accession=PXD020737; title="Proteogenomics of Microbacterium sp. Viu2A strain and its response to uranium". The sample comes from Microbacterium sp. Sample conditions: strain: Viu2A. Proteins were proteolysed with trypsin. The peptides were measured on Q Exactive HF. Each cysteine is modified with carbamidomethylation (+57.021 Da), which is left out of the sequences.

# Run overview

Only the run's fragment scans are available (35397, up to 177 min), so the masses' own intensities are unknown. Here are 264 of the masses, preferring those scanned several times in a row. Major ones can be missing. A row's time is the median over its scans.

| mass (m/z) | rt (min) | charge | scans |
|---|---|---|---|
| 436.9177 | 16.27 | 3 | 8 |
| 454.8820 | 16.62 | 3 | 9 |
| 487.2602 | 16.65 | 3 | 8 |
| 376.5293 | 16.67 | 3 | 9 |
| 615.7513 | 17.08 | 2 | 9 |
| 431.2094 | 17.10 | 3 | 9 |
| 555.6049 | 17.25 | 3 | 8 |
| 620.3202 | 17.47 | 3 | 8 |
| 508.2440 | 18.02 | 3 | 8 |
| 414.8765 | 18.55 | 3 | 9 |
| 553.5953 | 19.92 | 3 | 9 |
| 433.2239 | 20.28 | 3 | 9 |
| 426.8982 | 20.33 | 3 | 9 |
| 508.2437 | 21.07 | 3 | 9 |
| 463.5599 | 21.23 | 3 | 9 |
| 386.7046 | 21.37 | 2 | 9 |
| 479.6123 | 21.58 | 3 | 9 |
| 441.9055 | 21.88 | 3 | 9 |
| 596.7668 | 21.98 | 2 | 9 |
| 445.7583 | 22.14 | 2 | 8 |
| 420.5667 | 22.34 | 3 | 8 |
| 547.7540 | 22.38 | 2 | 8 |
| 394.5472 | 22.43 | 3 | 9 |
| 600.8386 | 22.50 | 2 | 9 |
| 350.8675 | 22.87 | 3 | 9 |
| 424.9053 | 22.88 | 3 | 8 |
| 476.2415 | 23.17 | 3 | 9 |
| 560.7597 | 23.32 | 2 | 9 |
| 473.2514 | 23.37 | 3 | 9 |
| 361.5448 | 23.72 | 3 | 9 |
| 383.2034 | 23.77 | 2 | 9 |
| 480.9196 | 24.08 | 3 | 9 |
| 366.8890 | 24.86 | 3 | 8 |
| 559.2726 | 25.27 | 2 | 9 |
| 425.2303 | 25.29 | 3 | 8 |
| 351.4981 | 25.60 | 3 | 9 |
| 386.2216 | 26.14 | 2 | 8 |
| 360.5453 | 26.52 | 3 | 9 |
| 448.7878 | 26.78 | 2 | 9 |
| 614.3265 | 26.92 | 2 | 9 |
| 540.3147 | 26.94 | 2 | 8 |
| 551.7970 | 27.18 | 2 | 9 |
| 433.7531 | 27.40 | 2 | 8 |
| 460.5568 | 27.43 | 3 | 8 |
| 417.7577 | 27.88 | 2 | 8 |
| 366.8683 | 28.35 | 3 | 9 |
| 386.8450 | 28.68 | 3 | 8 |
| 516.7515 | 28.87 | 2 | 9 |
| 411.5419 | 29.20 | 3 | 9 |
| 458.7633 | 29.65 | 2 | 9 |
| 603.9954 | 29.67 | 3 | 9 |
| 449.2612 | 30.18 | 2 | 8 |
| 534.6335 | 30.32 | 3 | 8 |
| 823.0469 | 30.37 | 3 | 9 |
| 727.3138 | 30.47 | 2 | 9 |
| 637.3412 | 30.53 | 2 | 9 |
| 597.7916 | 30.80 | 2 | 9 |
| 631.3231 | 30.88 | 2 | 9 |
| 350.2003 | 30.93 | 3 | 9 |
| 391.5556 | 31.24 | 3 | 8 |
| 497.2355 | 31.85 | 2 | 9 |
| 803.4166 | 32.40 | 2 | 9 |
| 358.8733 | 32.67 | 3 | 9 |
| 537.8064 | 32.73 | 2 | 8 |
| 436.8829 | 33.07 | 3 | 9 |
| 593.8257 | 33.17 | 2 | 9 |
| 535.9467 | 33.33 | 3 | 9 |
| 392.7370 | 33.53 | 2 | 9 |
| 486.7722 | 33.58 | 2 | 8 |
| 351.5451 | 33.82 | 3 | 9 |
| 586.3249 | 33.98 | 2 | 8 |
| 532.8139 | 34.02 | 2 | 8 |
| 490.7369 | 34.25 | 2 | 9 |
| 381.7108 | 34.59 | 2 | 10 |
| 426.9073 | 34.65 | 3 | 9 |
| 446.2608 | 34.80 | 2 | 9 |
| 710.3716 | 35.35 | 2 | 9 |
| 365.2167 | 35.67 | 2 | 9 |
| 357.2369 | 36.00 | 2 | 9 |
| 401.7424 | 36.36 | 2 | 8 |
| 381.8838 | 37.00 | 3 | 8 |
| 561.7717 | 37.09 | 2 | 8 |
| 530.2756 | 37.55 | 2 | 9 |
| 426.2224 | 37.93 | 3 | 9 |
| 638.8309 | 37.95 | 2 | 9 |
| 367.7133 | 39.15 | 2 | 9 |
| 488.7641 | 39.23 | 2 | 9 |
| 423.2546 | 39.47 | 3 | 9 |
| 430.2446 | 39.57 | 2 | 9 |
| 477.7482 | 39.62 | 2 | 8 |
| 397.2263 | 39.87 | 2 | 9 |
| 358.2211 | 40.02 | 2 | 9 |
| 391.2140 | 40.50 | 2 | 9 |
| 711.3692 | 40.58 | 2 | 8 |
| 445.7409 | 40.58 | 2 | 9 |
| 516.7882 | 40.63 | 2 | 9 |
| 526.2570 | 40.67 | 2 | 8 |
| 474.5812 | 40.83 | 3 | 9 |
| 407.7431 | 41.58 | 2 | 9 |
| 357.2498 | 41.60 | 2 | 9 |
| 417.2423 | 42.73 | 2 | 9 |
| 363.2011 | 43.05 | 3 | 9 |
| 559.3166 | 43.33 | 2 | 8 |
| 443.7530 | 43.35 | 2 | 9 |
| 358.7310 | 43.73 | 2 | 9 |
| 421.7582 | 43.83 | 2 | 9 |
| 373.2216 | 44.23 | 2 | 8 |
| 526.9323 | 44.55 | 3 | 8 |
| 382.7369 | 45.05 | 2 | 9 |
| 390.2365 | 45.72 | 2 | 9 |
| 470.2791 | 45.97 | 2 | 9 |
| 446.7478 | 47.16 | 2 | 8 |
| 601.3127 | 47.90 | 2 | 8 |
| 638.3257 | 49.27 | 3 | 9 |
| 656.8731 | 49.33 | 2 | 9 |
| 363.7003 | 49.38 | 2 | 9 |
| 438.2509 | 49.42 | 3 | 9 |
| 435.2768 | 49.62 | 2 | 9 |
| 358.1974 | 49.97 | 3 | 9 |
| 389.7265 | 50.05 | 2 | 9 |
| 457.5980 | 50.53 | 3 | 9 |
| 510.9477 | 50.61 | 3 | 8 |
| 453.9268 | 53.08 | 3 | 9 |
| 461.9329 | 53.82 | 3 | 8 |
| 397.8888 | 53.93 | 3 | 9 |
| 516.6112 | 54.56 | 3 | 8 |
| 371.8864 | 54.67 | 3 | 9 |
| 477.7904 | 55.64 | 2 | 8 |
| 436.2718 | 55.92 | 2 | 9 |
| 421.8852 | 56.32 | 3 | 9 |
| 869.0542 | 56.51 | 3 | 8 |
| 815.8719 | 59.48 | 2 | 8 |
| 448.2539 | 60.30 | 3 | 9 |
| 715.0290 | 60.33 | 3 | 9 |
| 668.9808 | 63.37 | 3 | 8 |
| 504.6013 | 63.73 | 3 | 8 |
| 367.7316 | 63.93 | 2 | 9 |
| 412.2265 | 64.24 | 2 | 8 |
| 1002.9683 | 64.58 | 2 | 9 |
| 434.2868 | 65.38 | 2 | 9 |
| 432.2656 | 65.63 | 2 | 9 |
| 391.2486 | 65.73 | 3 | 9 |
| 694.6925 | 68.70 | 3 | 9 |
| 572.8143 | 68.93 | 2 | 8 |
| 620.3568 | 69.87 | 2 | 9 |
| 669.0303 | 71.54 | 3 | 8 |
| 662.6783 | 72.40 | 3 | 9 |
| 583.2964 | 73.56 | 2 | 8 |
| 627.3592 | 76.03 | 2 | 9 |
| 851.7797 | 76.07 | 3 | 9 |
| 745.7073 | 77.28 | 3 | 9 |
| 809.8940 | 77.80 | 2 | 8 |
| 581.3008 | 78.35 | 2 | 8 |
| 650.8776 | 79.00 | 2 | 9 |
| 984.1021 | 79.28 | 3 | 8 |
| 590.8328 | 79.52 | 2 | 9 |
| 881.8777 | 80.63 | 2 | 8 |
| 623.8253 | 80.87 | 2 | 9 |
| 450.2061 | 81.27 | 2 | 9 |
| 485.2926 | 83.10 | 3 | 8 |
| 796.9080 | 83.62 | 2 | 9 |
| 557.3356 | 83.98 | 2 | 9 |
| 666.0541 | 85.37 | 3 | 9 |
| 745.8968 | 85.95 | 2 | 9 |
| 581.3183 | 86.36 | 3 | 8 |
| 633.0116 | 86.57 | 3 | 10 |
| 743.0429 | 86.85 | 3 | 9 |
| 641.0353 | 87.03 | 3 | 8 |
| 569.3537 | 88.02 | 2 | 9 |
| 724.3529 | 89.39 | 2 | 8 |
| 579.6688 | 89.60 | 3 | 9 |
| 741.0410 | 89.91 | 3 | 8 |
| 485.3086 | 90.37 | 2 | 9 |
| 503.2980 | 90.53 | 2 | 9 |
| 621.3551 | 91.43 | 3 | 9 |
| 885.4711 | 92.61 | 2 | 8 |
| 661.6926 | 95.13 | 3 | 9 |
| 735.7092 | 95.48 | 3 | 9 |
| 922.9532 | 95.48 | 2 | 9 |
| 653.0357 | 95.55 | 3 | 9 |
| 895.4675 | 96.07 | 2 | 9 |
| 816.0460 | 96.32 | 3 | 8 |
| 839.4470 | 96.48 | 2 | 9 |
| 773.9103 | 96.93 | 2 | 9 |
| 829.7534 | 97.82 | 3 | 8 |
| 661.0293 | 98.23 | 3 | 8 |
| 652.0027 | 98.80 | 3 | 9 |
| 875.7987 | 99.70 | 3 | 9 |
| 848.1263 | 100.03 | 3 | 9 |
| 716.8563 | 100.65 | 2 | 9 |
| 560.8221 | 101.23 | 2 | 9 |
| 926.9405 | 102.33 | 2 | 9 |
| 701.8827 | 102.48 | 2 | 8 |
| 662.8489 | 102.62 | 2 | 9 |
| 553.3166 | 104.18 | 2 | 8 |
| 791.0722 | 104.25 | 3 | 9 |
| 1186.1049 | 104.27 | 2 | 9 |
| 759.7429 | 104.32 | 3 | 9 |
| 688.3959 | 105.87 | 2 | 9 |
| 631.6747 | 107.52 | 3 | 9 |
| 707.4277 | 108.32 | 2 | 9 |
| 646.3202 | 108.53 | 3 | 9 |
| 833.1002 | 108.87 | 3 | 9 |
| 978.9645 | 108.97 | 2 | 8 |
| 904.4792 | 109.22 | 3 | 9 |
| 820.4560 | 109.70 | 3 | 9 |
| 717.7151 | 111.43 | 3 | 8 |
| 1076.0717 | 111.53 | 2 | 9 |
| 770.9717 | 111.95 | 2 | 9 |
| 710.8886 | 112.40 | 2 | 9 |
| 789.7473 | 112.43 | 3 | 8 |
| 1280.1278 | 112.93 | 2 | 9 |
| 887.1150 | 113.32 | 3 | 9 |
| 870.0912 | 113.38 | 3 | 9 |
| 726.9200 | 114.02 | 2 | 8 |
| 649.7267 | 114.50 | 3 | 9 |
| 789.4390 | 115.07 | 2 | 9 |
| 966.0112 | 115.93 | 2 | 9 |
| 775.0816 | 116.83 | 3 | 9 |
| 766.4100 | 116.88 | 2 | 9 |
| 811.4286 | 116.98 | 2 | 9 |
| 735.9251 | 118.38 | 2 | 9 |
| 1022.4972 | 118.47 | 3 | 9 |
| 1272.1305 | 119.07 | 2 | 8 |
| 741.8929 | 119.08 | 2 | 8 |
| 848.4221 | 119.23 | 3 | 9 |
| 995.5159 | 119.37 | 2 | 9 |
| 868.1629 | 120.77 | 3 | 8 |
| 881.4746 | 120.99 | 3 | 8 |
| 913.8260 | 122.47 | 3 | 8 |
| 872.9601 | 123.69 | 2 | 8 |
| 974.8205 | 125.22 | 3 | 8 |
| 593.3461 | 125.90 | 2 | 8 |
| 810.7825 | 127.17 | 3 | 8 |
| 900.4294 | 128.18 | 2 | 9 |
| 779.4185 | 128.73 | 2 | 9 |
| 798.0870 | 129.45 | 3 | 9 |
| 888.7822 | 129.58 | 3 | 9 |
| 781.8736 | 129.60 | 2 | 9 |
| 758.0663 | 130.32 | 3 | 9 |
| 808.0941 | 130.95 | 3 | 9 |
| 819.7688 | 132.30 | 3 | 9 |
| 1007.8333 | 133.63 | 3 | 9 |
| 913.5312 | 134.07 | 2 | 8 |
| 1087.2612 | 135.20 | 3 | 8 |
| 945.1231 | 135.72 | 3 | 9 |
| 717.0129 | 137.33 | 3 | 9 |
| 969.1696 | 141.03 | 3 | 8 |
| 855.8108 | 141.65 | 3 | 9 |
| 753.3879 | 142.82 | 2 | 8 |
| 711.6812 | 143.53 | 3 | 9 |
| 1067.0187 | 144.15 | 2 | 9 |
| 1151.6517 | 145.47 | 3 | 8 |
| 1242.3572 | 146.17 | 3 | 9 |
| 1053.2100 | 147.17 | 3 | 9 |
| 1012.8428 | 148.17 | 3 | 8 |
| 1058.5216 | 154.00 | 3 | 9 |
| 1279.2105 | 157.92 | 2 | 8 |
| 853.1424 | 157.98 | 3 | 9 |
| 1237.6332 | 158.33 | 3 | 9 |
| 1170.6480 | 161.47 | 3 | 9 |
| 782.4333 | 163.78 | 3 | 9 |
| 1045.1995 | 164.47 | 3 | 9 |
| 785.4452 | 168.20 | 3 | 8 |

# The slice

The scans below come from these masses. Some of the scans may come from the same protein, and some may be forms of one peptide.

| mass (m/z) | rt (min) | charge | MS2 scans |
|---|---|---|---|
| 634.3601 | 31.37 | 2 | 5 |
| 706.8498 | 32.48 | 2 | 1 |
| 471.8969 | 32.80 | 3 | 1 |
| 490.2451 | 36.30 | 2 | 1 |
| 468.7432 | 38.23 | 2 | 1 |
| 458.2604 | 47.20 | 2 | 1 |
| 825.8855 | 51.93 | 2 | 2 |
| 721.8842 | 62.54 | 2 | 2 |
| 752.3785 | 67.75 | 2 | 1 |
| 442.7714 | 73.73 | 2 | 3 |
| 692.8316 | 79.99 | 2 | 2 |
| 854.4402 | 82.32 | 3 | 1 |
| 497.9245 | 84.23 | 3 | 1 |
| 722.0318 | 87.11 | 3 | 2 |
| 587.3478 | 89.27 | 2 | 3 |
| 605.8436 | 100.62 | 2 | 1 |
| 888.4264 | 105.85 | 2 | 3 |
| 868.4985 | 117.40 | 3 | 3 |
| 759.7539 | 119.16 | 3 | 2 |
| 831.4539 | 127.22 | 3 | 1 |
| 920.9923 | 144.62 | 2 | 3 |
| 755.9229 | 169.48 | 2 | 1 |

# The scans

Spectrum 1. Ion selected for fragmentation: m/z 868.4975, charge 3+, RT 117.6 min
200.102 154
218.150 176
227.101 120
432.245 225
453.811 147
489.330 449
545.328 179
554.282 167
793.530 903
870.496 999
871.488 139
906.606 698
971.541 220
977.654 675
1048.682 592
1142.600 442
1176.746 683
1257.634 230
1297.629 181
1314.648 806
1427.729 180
Peak identities: 218.15 = y2 +AK; 432.25 = y4 +DV; 545.33 = y5 +I; 870.50 = y8 +PEV; 971.54 = y9 +T; 1142.60 = y11 +GN; 1257.63 = y12 +D; 1314.65 = y13 +G; 1427.73 = y14 +L; 793.53 = b7; 906.61 = b8 +L; 453.81 = b8(2+); 977.65 = b9 +A; 489.33 = b9(2+); 1048.68 = b10 +A; 1176.75 = b11 +Q; 1297.63 = y13-NH3; 200.10 = int. AQ; 227.10 = int. PE; 554.28 = int. PEVID
Candidate peptides:
* IRPVLTLLAAQLGDGNTPEVIDVAK [99%]

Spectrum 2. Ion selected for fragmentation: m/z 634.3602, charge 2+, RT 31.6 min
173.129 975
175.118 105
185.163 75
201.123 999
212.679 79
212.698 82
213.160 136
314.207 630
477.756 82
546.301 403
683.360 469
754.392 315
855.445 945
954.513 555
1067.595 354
Peak identities: 175.12 = y1 +R; 546.30 = y5; 683.36 = y6 +H; 754.39 = y7 +A; 855.45 = y8 +T; 954.51 = y9 +V; 477.76 = y9(2+); 1067.60 = y10 +L; 201.12 = b2 +TV; 314.21 = b3 +L; 173.13 = a2; 185.16 = int. VL-CO; 213.16 = int. VL
Candidate peptides:
* TVLVTAHGNSLR [99%]

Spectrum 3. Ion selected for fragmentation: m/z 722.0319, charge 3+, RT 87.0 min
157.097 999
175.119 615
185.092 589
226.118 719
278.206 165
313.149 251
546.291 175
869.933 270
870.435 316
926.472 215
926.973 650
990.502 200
Peak identities: 175.12 = y1 +R; 546.29 = y4 +EIE; 869.93 = y13(2+); 926.47 = y14(2+) +L; 990.50 = y15(2+) +Q; 185.09 = b2 +SP; 313.15 = b3 +Q; 157.10 = a2; 226.12 = int. PQ; 870.44 = y13(2+) 13C
Candidate peptides:
* SPQLDEQWHLLRDEIER [90%]

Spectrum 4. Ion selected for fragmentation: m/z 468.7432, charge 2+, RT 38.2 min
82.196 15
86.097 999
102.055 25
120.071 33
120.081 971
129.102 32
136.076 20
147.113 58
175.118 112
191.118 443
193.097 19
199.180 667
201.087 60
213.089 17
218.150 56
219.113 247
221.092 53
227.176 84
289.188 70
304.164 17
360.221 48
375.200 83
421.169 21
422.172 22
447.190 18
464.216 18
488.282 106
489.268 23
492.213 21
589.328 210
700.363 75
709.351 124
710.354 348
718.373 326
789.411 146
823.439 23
Peak identities: 175.12 = y1 +R; 304.16 = y2 +E; 375.20 = y3 +A; 488.28 = y4 +L; 589.33 = y5 +T; 718.37 = y6 +E; 789.41 = y7 +A; 219.11 = b2 +FA; 700.36 = y6-H2O; 191.12 = a2; 201.09 = int. AE; 86.10 = imm(L/I); 102.06 = imm(E); 120.08 = imm(F)
Candidate peptides:
* FAETLAER [99%]
Likely interfering peptide: LIGYEAAAK (2+), giving 147.11 = y1; 218.15 = y2; 227.18 = b2; 289.19 = y3; 360.22 = y4; 489.27 = y5; 709.35 = y7

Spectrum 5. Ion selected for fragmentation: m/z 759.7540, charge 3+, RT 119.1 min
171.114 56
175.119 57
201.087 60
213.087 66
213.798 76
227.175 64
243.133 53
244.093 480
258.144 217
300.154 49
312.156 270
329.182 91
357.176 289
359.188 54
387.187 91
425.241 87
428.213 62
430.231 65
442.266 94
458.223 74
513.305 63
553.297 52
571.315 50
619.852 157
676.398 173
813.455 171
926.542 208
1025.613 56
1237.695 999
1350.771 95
Peak identities: 175.12 = y1 +R; 676.40 = y6; 813.46 = y7 +H; 926.54 = y8 +L; 1025.61 = y9 +V; 513.31 = y9(2+); 1237.70 = y11 +PD; 1350.77 = y12 +L; 244.09 = b3 +GGE; 357.18 = b4 +L; 329.18 = a4; 171.11 = int. GI; 201.09 = int. AE; 213.09 = int. PD; 227.18 = int. LL; 243.13 = int. EL; 258.14 = int. SGI; 300.15 = int. GEL; 312.16 = int. PDV; 387.19 = int. ESGI; 425.24 = int. LPDV
Candidate peptides:
* GGELLAESGILPDVLHTSLLSR [90%]

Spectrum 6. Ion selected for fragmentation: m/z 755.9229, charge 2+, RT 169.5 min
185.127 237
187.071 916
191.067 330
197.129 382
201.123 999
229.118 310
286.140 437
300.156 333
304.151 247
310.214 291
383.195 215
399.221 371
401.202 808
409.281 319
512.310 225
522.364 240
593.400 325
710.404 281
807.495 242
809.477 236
Peak identities: 191.07 = y2 +GD; 304.15 = y3 +L; 187.07 = b2 +DA; 300.16 = b3 +L; 401.20 = b4 +T; 710.40 = b7 +PVL; 809.48 = b8 +V; 286.14 = y3-H2O; 383.20 = b4-H2O; 185.13 = int. AL; 197.13 = int. PV; 201.12 = int. DL-CO; 229.12 = int. DL; 310.21 = int. PVL; 399.22 = int. LAVD; 409.28 = int. PVLV; 522.36 = int. PVLVL; 593.40 = int. PVLVLA
Candidate peptides:
* DALTPVLVLAVDLGD [99%]

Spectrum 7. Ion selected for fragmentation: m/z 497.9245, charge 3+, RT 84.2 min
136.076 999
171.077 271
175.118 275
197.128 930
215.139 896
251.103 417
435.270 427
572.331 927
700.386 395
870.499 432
Peak identities: 175.12 = y1 +R; 435.27 = y3 +FL; 572.33 = y4 +H; 700.39 = y5 +Q; 870.50 = y7 +GI; 215.14 = a2; 136.08 = imm(Y)
Candidate peptides:
* ELTDYGIQHFLR [90%]

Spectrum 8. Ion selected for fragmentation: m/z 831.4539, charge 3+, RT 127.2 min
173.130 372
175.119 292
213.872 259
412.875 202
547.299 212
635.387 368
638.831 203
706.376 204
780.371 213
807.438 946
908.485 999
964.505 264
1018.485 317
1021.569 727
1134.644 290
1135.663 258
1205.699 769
Peak identities: 175.12 = y1 +R; 635.39 = y5; 807.44 = y7 +GD; 908.49 = y8 +T; 1021.57 = y9 +L; 1134.64 = y10 +I; 1205.70 = y11 +A; 547.30 = int. PAAHAV
Candidate peptides:
* GVPAAHAVWGNNIAILTGDILFSR [90%]

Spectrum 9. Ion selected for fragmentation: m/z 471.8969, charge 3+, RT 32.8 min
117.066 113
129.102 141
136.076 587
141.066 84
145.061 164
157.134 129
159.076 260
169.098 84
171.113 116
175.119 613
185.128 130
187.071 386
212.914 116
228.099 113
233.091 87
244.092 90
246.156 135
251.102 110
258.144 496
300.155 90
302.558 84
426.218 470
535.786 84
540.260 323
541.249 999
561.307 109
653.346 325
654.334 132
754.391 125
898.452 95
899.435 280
Peak identities: 175.12 = y1 +R; 426.22 = y4 +GGH; 541.25 = y5 +N(deam); 654.33 = y6 +L; 899.44 = y9 +GST; 145.06 = b2 +SG; 258.14 = b3 +L; 117.07 = a2; 157.13 = int. LA-CO; 159.08 = int. AD-CO; 171.11 = int. GL; 185.13 = int. LA; 187.07 = int. AD; 244.09 = int. DAG; 300.16 = int. LAD
Candidate peptides:
* SGLADAGSTLN(deam)GGHR [95%]

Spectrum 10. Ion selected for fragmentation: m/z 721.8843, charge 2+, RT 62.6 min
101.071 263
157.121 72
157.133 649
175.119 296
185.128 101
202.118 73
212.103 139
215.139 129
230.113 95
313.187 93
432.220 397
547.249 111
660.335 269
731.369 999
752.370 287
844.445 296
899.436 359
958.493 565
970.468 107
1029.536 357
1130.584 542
Peak identities: 175.12 = y1 +R; 432.22 = y4 +AAD; 547.25 = y5 +D; 660.34 = y6 +L; 731.37 = y7 +A; 844.45 = y8 +I; 958.49 = y9 +N; 1029.54 = y10 +A; 1130.58 = y11 +T; 185.13 = b2 +AI; 313.19 = b3 +Q; 157.13 = a2; 202.12 = int. QT-CO; 212.10 = int. QT-H2O; 230.11 = int. QT; 101.07 = imm(Q)
Candidate peptides:
* AIQTANIALDAADR [99%]

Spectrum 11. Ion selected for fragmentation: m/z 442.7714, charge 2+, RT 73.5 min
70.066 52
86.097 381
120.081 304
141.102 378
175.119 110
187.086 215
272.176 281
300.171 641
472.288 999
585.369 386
Peak identities: 175.12 = y1 +R; 472.29 = y4 +PVT; 585.37 = y5 +I; 300.17 = b2 +LW; 272.18 = a2; 70.07 = imm(P); 86.10 = imm(L/I)
Candidate peptides:
* LWIPVTR [98%]

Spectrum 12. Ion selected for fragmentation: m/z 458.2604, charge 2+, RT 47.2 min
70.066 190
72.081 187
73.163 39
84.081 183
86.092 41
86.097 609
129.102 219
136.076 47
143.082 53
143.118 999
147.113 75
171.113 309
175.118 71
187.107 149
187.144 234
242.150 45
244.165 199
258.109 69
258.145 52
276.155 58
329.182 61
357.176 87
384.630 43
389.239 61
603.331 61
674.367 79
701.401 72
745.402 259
Peak identities: 147.11 = y1 +K; 276.16 = y2 +E; 389.24 = y3 +I; 603.33 = y5 +DV; 674.37 = y6 +A; 745.40 = y7 +A; 171.11 = b2 +GL; 242.15 = b3 +A; 129.10 = y1-H2O; 258.15 = y2-H2O; 143.12 = a2; 143.08 = int. AA; 258.11 = int. AAD; 357.18 = int. AADV; 72.08 = imm(V); 84.08 = imm(K-NH3); 86.10 = imm(L/I)
Candidate peptides:
* GLAADVIEK [99%]

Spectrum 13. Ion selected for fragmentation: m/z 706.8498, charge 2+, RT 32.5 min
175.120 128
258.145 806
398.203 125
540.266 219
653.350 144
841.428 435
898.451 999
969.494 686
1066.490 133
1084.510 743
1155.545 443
Against scan 9, the neutral mass is about 0.98 Da lighter. The peaks in common include scan 9's b3 and y1. Shifted by that mass: that scan's y5 to 540.27, y6 to 653.35, y9 to 898.45.
Peak identities: 175.12 = y1 +R; 540.27 = y5; 653.35 = y6 +L; 841.43 = y8 +ST; 898.45 = y9 +G; 969.49 = y10 +A; 1084.51 = y11 +D; 1155.55 = y12 +A; 258.15 = b3 +SGL
Candidate peptides:
* SGLADAGSTLNGGHR [99%]

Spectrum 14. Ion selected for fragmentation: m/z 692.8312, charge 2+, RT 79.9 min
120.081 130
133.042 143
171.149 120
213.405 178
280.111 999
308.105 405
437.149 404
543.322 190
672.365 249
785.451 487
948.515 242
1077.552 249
Peak identities: 543.32 = y5; 672.37 = y6 +E; 785.45 = y7 +L; 948.52 = y8 +Y; 1077.55 = y9 +E; 308.11 = b2 +CF; 437.15 = b3 +E; 133.04 = a1; 280.11 = a2; 120.08 = imm(F)
Candidate peptides:
* CFEYLESAPLR [99%]

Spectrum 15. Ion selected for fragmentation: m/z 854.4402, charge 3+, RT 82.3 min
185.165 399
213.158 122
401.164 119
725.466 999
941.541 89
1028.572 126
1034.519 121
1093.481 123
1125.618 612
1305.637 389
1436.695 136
Peak identities: 725.47 = y6; 941.54 = y8 +TD; 1028.57 = y9 +S; 1125.62 = y10 +P; 213.16 = b2 +VI; 1034.52 = b10; 1305.64 = b13 +VGD; 1436.70 = b14 +M; 185.17 = a2; 401.16 = int. PSTD
Candidate peptides:
* VIAQIEGHDAVGDMPSTDPQLIVR [90%]

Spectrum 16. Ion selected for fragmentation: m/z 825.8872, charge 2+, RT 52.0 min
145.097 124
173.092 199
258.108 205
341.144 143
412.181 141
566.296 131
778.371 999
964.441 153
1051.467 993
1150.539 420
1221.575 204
Peak identities: 566.30 = y4; 778.37 = y6 +PD; 964.44 = y8 +AD; 1051.47 = y9 +S; 1150.54 = y10 +V; 1221.58 = y11 +A; 173.09 = b2 +TA; 341.14 = b4-H2O; 412.18 = b5-H2O; 145.10 = a2; 258.11 = int. AAD
Candidate peptides:
* TAADAAVSADPDVEYR [90%]

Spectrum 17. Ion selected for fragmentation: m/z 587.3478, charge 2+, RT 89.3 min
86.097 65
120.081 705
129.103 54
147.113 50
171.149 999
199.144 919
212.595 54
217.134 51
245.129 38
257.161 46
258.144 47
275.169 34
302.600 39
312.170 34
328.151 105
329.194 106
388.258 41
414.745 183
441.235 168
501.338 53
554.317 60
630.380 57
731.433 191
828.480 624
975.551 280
Peak identities: 147.11 = y1 +K; 275.17 = y2 +Q; 388.26 = y3 +L; 501.34 = y4 +L; 630.38 = y5 +E; 731.43 = y6 +T; 828.48 = y7 +P; 414.75 = y7(2+); 975.55 = y8 +F; 199.14 = b2 +VV; 129.10 = y1-H2O; 257.16 = y2-H2O; 258.14 = y2-NH3; 171.15 = a2; 217.13 = int. FP-CO; 245.13 = int. FP; 328.15 = int. PTE; 441.24 = int. PTEL; 554.32 = int. PTELL; 86.10 = imm(L/I); 120.08 = imm(F)
Candidate peptides:
* VVFPTELLQK [99%]

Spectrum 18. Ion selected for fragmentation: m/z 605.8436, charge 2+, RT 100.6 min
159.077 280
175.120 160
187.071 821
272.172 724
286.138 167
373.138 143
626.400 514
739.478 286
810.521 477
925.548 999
Peak identities: 175.12 = y1 +R; 272.17 = y2 +P; 626.40 = y5 +QLL; 739.48 = y6 +L; 810.52 = y7 +A; 925.55 = y8 +D; 187.07 = b2 +DA; 286.14 = b3 +V; 159.08 = a2
Candidate peptides:
* DAVDALQLLPR [99%]

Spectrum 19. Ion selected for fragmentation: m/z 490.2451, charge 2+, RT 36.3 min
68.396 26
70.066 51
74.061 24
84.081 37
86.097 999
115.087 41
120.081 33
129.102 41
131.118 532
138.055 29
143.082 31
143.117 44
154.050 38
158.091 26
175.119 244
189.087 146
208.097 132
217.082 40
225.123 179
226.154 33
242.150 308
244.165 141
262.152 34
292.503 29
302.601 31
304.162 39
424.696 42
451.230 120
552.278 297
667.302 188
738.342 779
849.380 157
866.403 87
Peak identities: 175.12 = y1 +R; 304.16 = y2 +E; 451.23 = y3 +F; 552.28 = y4 +T; 667.30 = y5 +D; 738.34 = y6 +A; 866.40 = y7 +Q; 242.15 = b2 +LQ; 158.09 = y1-NH3; 849.38 = y7-NH3; 424.70 = y7-H2O(2+); 225.12 = b2-NH3; 189.09 = int. DT-CO; 217.08 = int. DT; 74.06 = imm(T); 86.10 = imm(L/I); 120.08 = imm(F)
Candidate peptides:
* LQADTFER [99%]

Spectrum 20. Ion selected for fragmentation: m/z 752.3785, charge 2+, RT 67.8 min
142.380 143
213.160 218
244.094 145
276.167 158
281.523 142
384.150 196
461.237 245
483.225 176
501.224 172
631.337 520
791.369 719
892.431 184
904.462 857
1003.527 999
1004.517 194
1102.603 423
Peak identities: 461.24 = y4; 631.34 = y6 +GI; 791.37 = y7 +C; 904.46 = y8 +I; 1003.53 = y9 +V; 1102.60 = y10 +V; 501.22 = b6; 384.15 = b5-H2O; 483.23 = b6-H2O; 213.16 = int. VI; 244.09 = int. DQ
Candidate peptides:
* ADAGSVVICGIDQAK [90%]

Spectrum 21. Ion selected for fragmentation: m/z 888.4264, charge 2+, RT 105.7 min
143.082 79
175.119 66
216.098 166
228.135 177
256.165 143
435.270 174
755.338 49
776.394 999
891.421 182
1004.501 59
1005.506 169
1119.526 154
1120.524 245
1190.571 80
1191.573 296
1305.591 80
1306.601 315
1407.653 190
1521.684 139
Peak identities: 175.12 = y1 +R; 435.27 = y3 +LF; 776.39 = y6 +PED; 891.42 = y7 +D; 1004.50 = y8 +L; 1119.53 = y9 +D; 1190.57 = y10 +A; 1305.59 = y11 +D; 143.08 = b2 +AA; 256.17 = b3 +L; 216.10 = int. NT; 228.14 = int. LN
Candidate peptides:
* AALNTDADLDPEDLFR [99%]

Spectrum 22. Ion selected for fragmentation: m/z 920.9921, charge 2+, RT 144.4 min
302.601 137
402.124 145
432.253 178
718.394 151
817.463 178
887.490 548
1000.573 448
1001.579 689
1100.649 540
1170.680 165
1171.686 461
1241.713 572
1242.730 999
Peak identities: 432.25 = y4; 887.49 = y9; 1000.57 = y10 +L; 1170.68 = y12 +AV; 1241.71 = y13 +A; 402.12 = int. DGND
Candidate peptides:
* VDGNDVAAVLAVLGDAVSR [90%]

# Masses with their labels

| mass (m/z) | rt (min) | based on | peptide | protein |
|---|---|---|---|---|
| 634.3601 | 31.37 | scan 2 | TVLVTAHGNSLR | Phosphoglyceromutase (A0ACD4B3T7) |
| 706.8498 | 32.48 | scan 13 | SGLADAGSTLNGGHR | 2-oxoisovalerate dehydrogenase subunit alpha (A0A4Y4B6F8) |
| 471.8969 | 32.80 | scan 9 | SGLADAGSTLN(deam)GGHR | 2-oxoisovalerate dehydrogenase subunit alpha (A0A4Y4B6F8) |
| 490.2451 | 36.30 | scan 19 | LQADTFER | Polyprenyl synthetase family protein (A0AAD3X3J1) |
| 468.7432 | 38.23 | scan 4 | FAETLAER | Polyprenyl synthetase family protein (A0AAD3X3J1) |
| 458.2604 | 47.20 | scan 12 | GLAADVIEK | ATP-binding cassette domain-containing protein (A0AAJ5VDD9) |
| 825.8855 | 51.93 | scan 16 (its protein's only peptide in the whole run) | TAADAAVSADPDVEYR | Glycosyltransferase (A0AAD3ZY34) (rests on one peptide) |
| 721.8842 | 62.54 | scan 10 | AIQTANIALDAADR | Phosphoglyceromutase (A0ACD4B3T7) |
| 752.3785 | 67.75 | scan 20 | ADAGSVVICGIDQAK | ATP-binding cassette domain-containing protein (A0AAJ5VDD9) |
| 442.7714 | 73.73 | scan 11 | LWIPVTR | Phosphoglyceromutase (A0ACD4B3T7) |
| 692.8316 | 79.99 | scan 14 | CFEYLESAPLR | Alpha-ketoacid dehydrogenase subunit beta (A0ACD4B147) |
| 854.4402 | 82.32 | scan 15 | VIAQIEGHDAVGDMPSTDPQLIVR | LacI family DNA-binding transcriptional regulator (A0ACD4B7T4) |
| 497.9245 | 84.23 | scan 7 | ELTDYGIQHFLR | Serine/threonine protein phosphatase (A0A4Y4B3U9) |
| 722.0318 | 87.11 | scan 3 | SPQLDEQWHLLRDEIER | a variant or close relative of 2-oxoisovalerate dehydrogenase subunit alpha (A0A4Y4B6F8) |
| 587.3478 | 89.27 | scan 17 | VVFPTELLQK | SseB protein N-terminal domain-containing protein (A0A4Y4B6M8) |
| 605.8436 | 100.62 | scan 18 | DAVDALQLLPR | Polyprenyl synthetase family protein (A0AAD3X3J1) |
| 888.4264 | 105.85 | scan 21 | AALNTDADLDPEDLFR | 2-oxoisovalerate dehydrogenase subunit alpha (A0A4Y4B6F8) |
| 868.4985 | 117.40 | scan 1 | IRPVLTLLAAQLGDGNTPEVIDVAK | Polyprenyl synthetase family protein (A0AAD3X3J1) |
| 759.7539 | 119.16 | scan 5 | GGELLAESGILPDVLHTSLLSR | Phosphoglyceromutase (A0ACD4B3T7) |
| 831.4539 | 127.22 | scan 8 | GVPAAHAVWGNNIAILTGDILFSR | Polyprenyl synthetase family protein (A0AAD3X3J1) |
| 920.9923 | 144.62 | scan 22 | VDGNDVAAVLAVLGDAVSR | 2-oxoisovalerate dehydrogenase subunit alpha (A0A4Y4B6F8) |
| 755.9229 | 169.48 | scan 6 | DALTPVLVLAVDLGD | SseB protein N-terminal domain-containing protein (A0A4Y4B6M8) |

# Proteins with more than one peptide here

- Scans 1, 4, 8, 18 and 19: 5 peptides of Polyprenyl synthetase family protein (F6W70_02825, A0AAD3X3J1, Microbacterium maritypicum). These scans cover residues 72-96, 120-143, 158-165, 324-334 and 344-351 of its 353 residues.
- Scans 2, 5, 10 and 11: 4 peptides of Phosphoglyceromutase (NMQ05_13720, A0ACD4B3T7, Microbacterium maritypicum). These scans cover residues 42-84 and 178-189 of its 249 residues.
- Scans 3, 9, 13, 21 and 22: 4 peptides of 2-oxoisovalerate dehydrogenase subunit alpha (MLI01_12640, A0A4Y4B6F8, Microbacterium maritypicum) or of its close relatives.
- Scans 6 and 17: 2 peptides of SseB protein N-terminal domain-containing protein (MLI01_24100, A0A4Y4B6M8, Microbacterium maritypicum). These scans cover residues 246-255 and 371-385 of its 385 residues.
- Scans 12 and 20: 2 peptides of ATP-binding cassette domain-containing protein (PWF71_05685, A0AAJ5VDD9, Microbacterium maritypicum). These scans cover residues 449-463 and 499-507 of its 646 residues.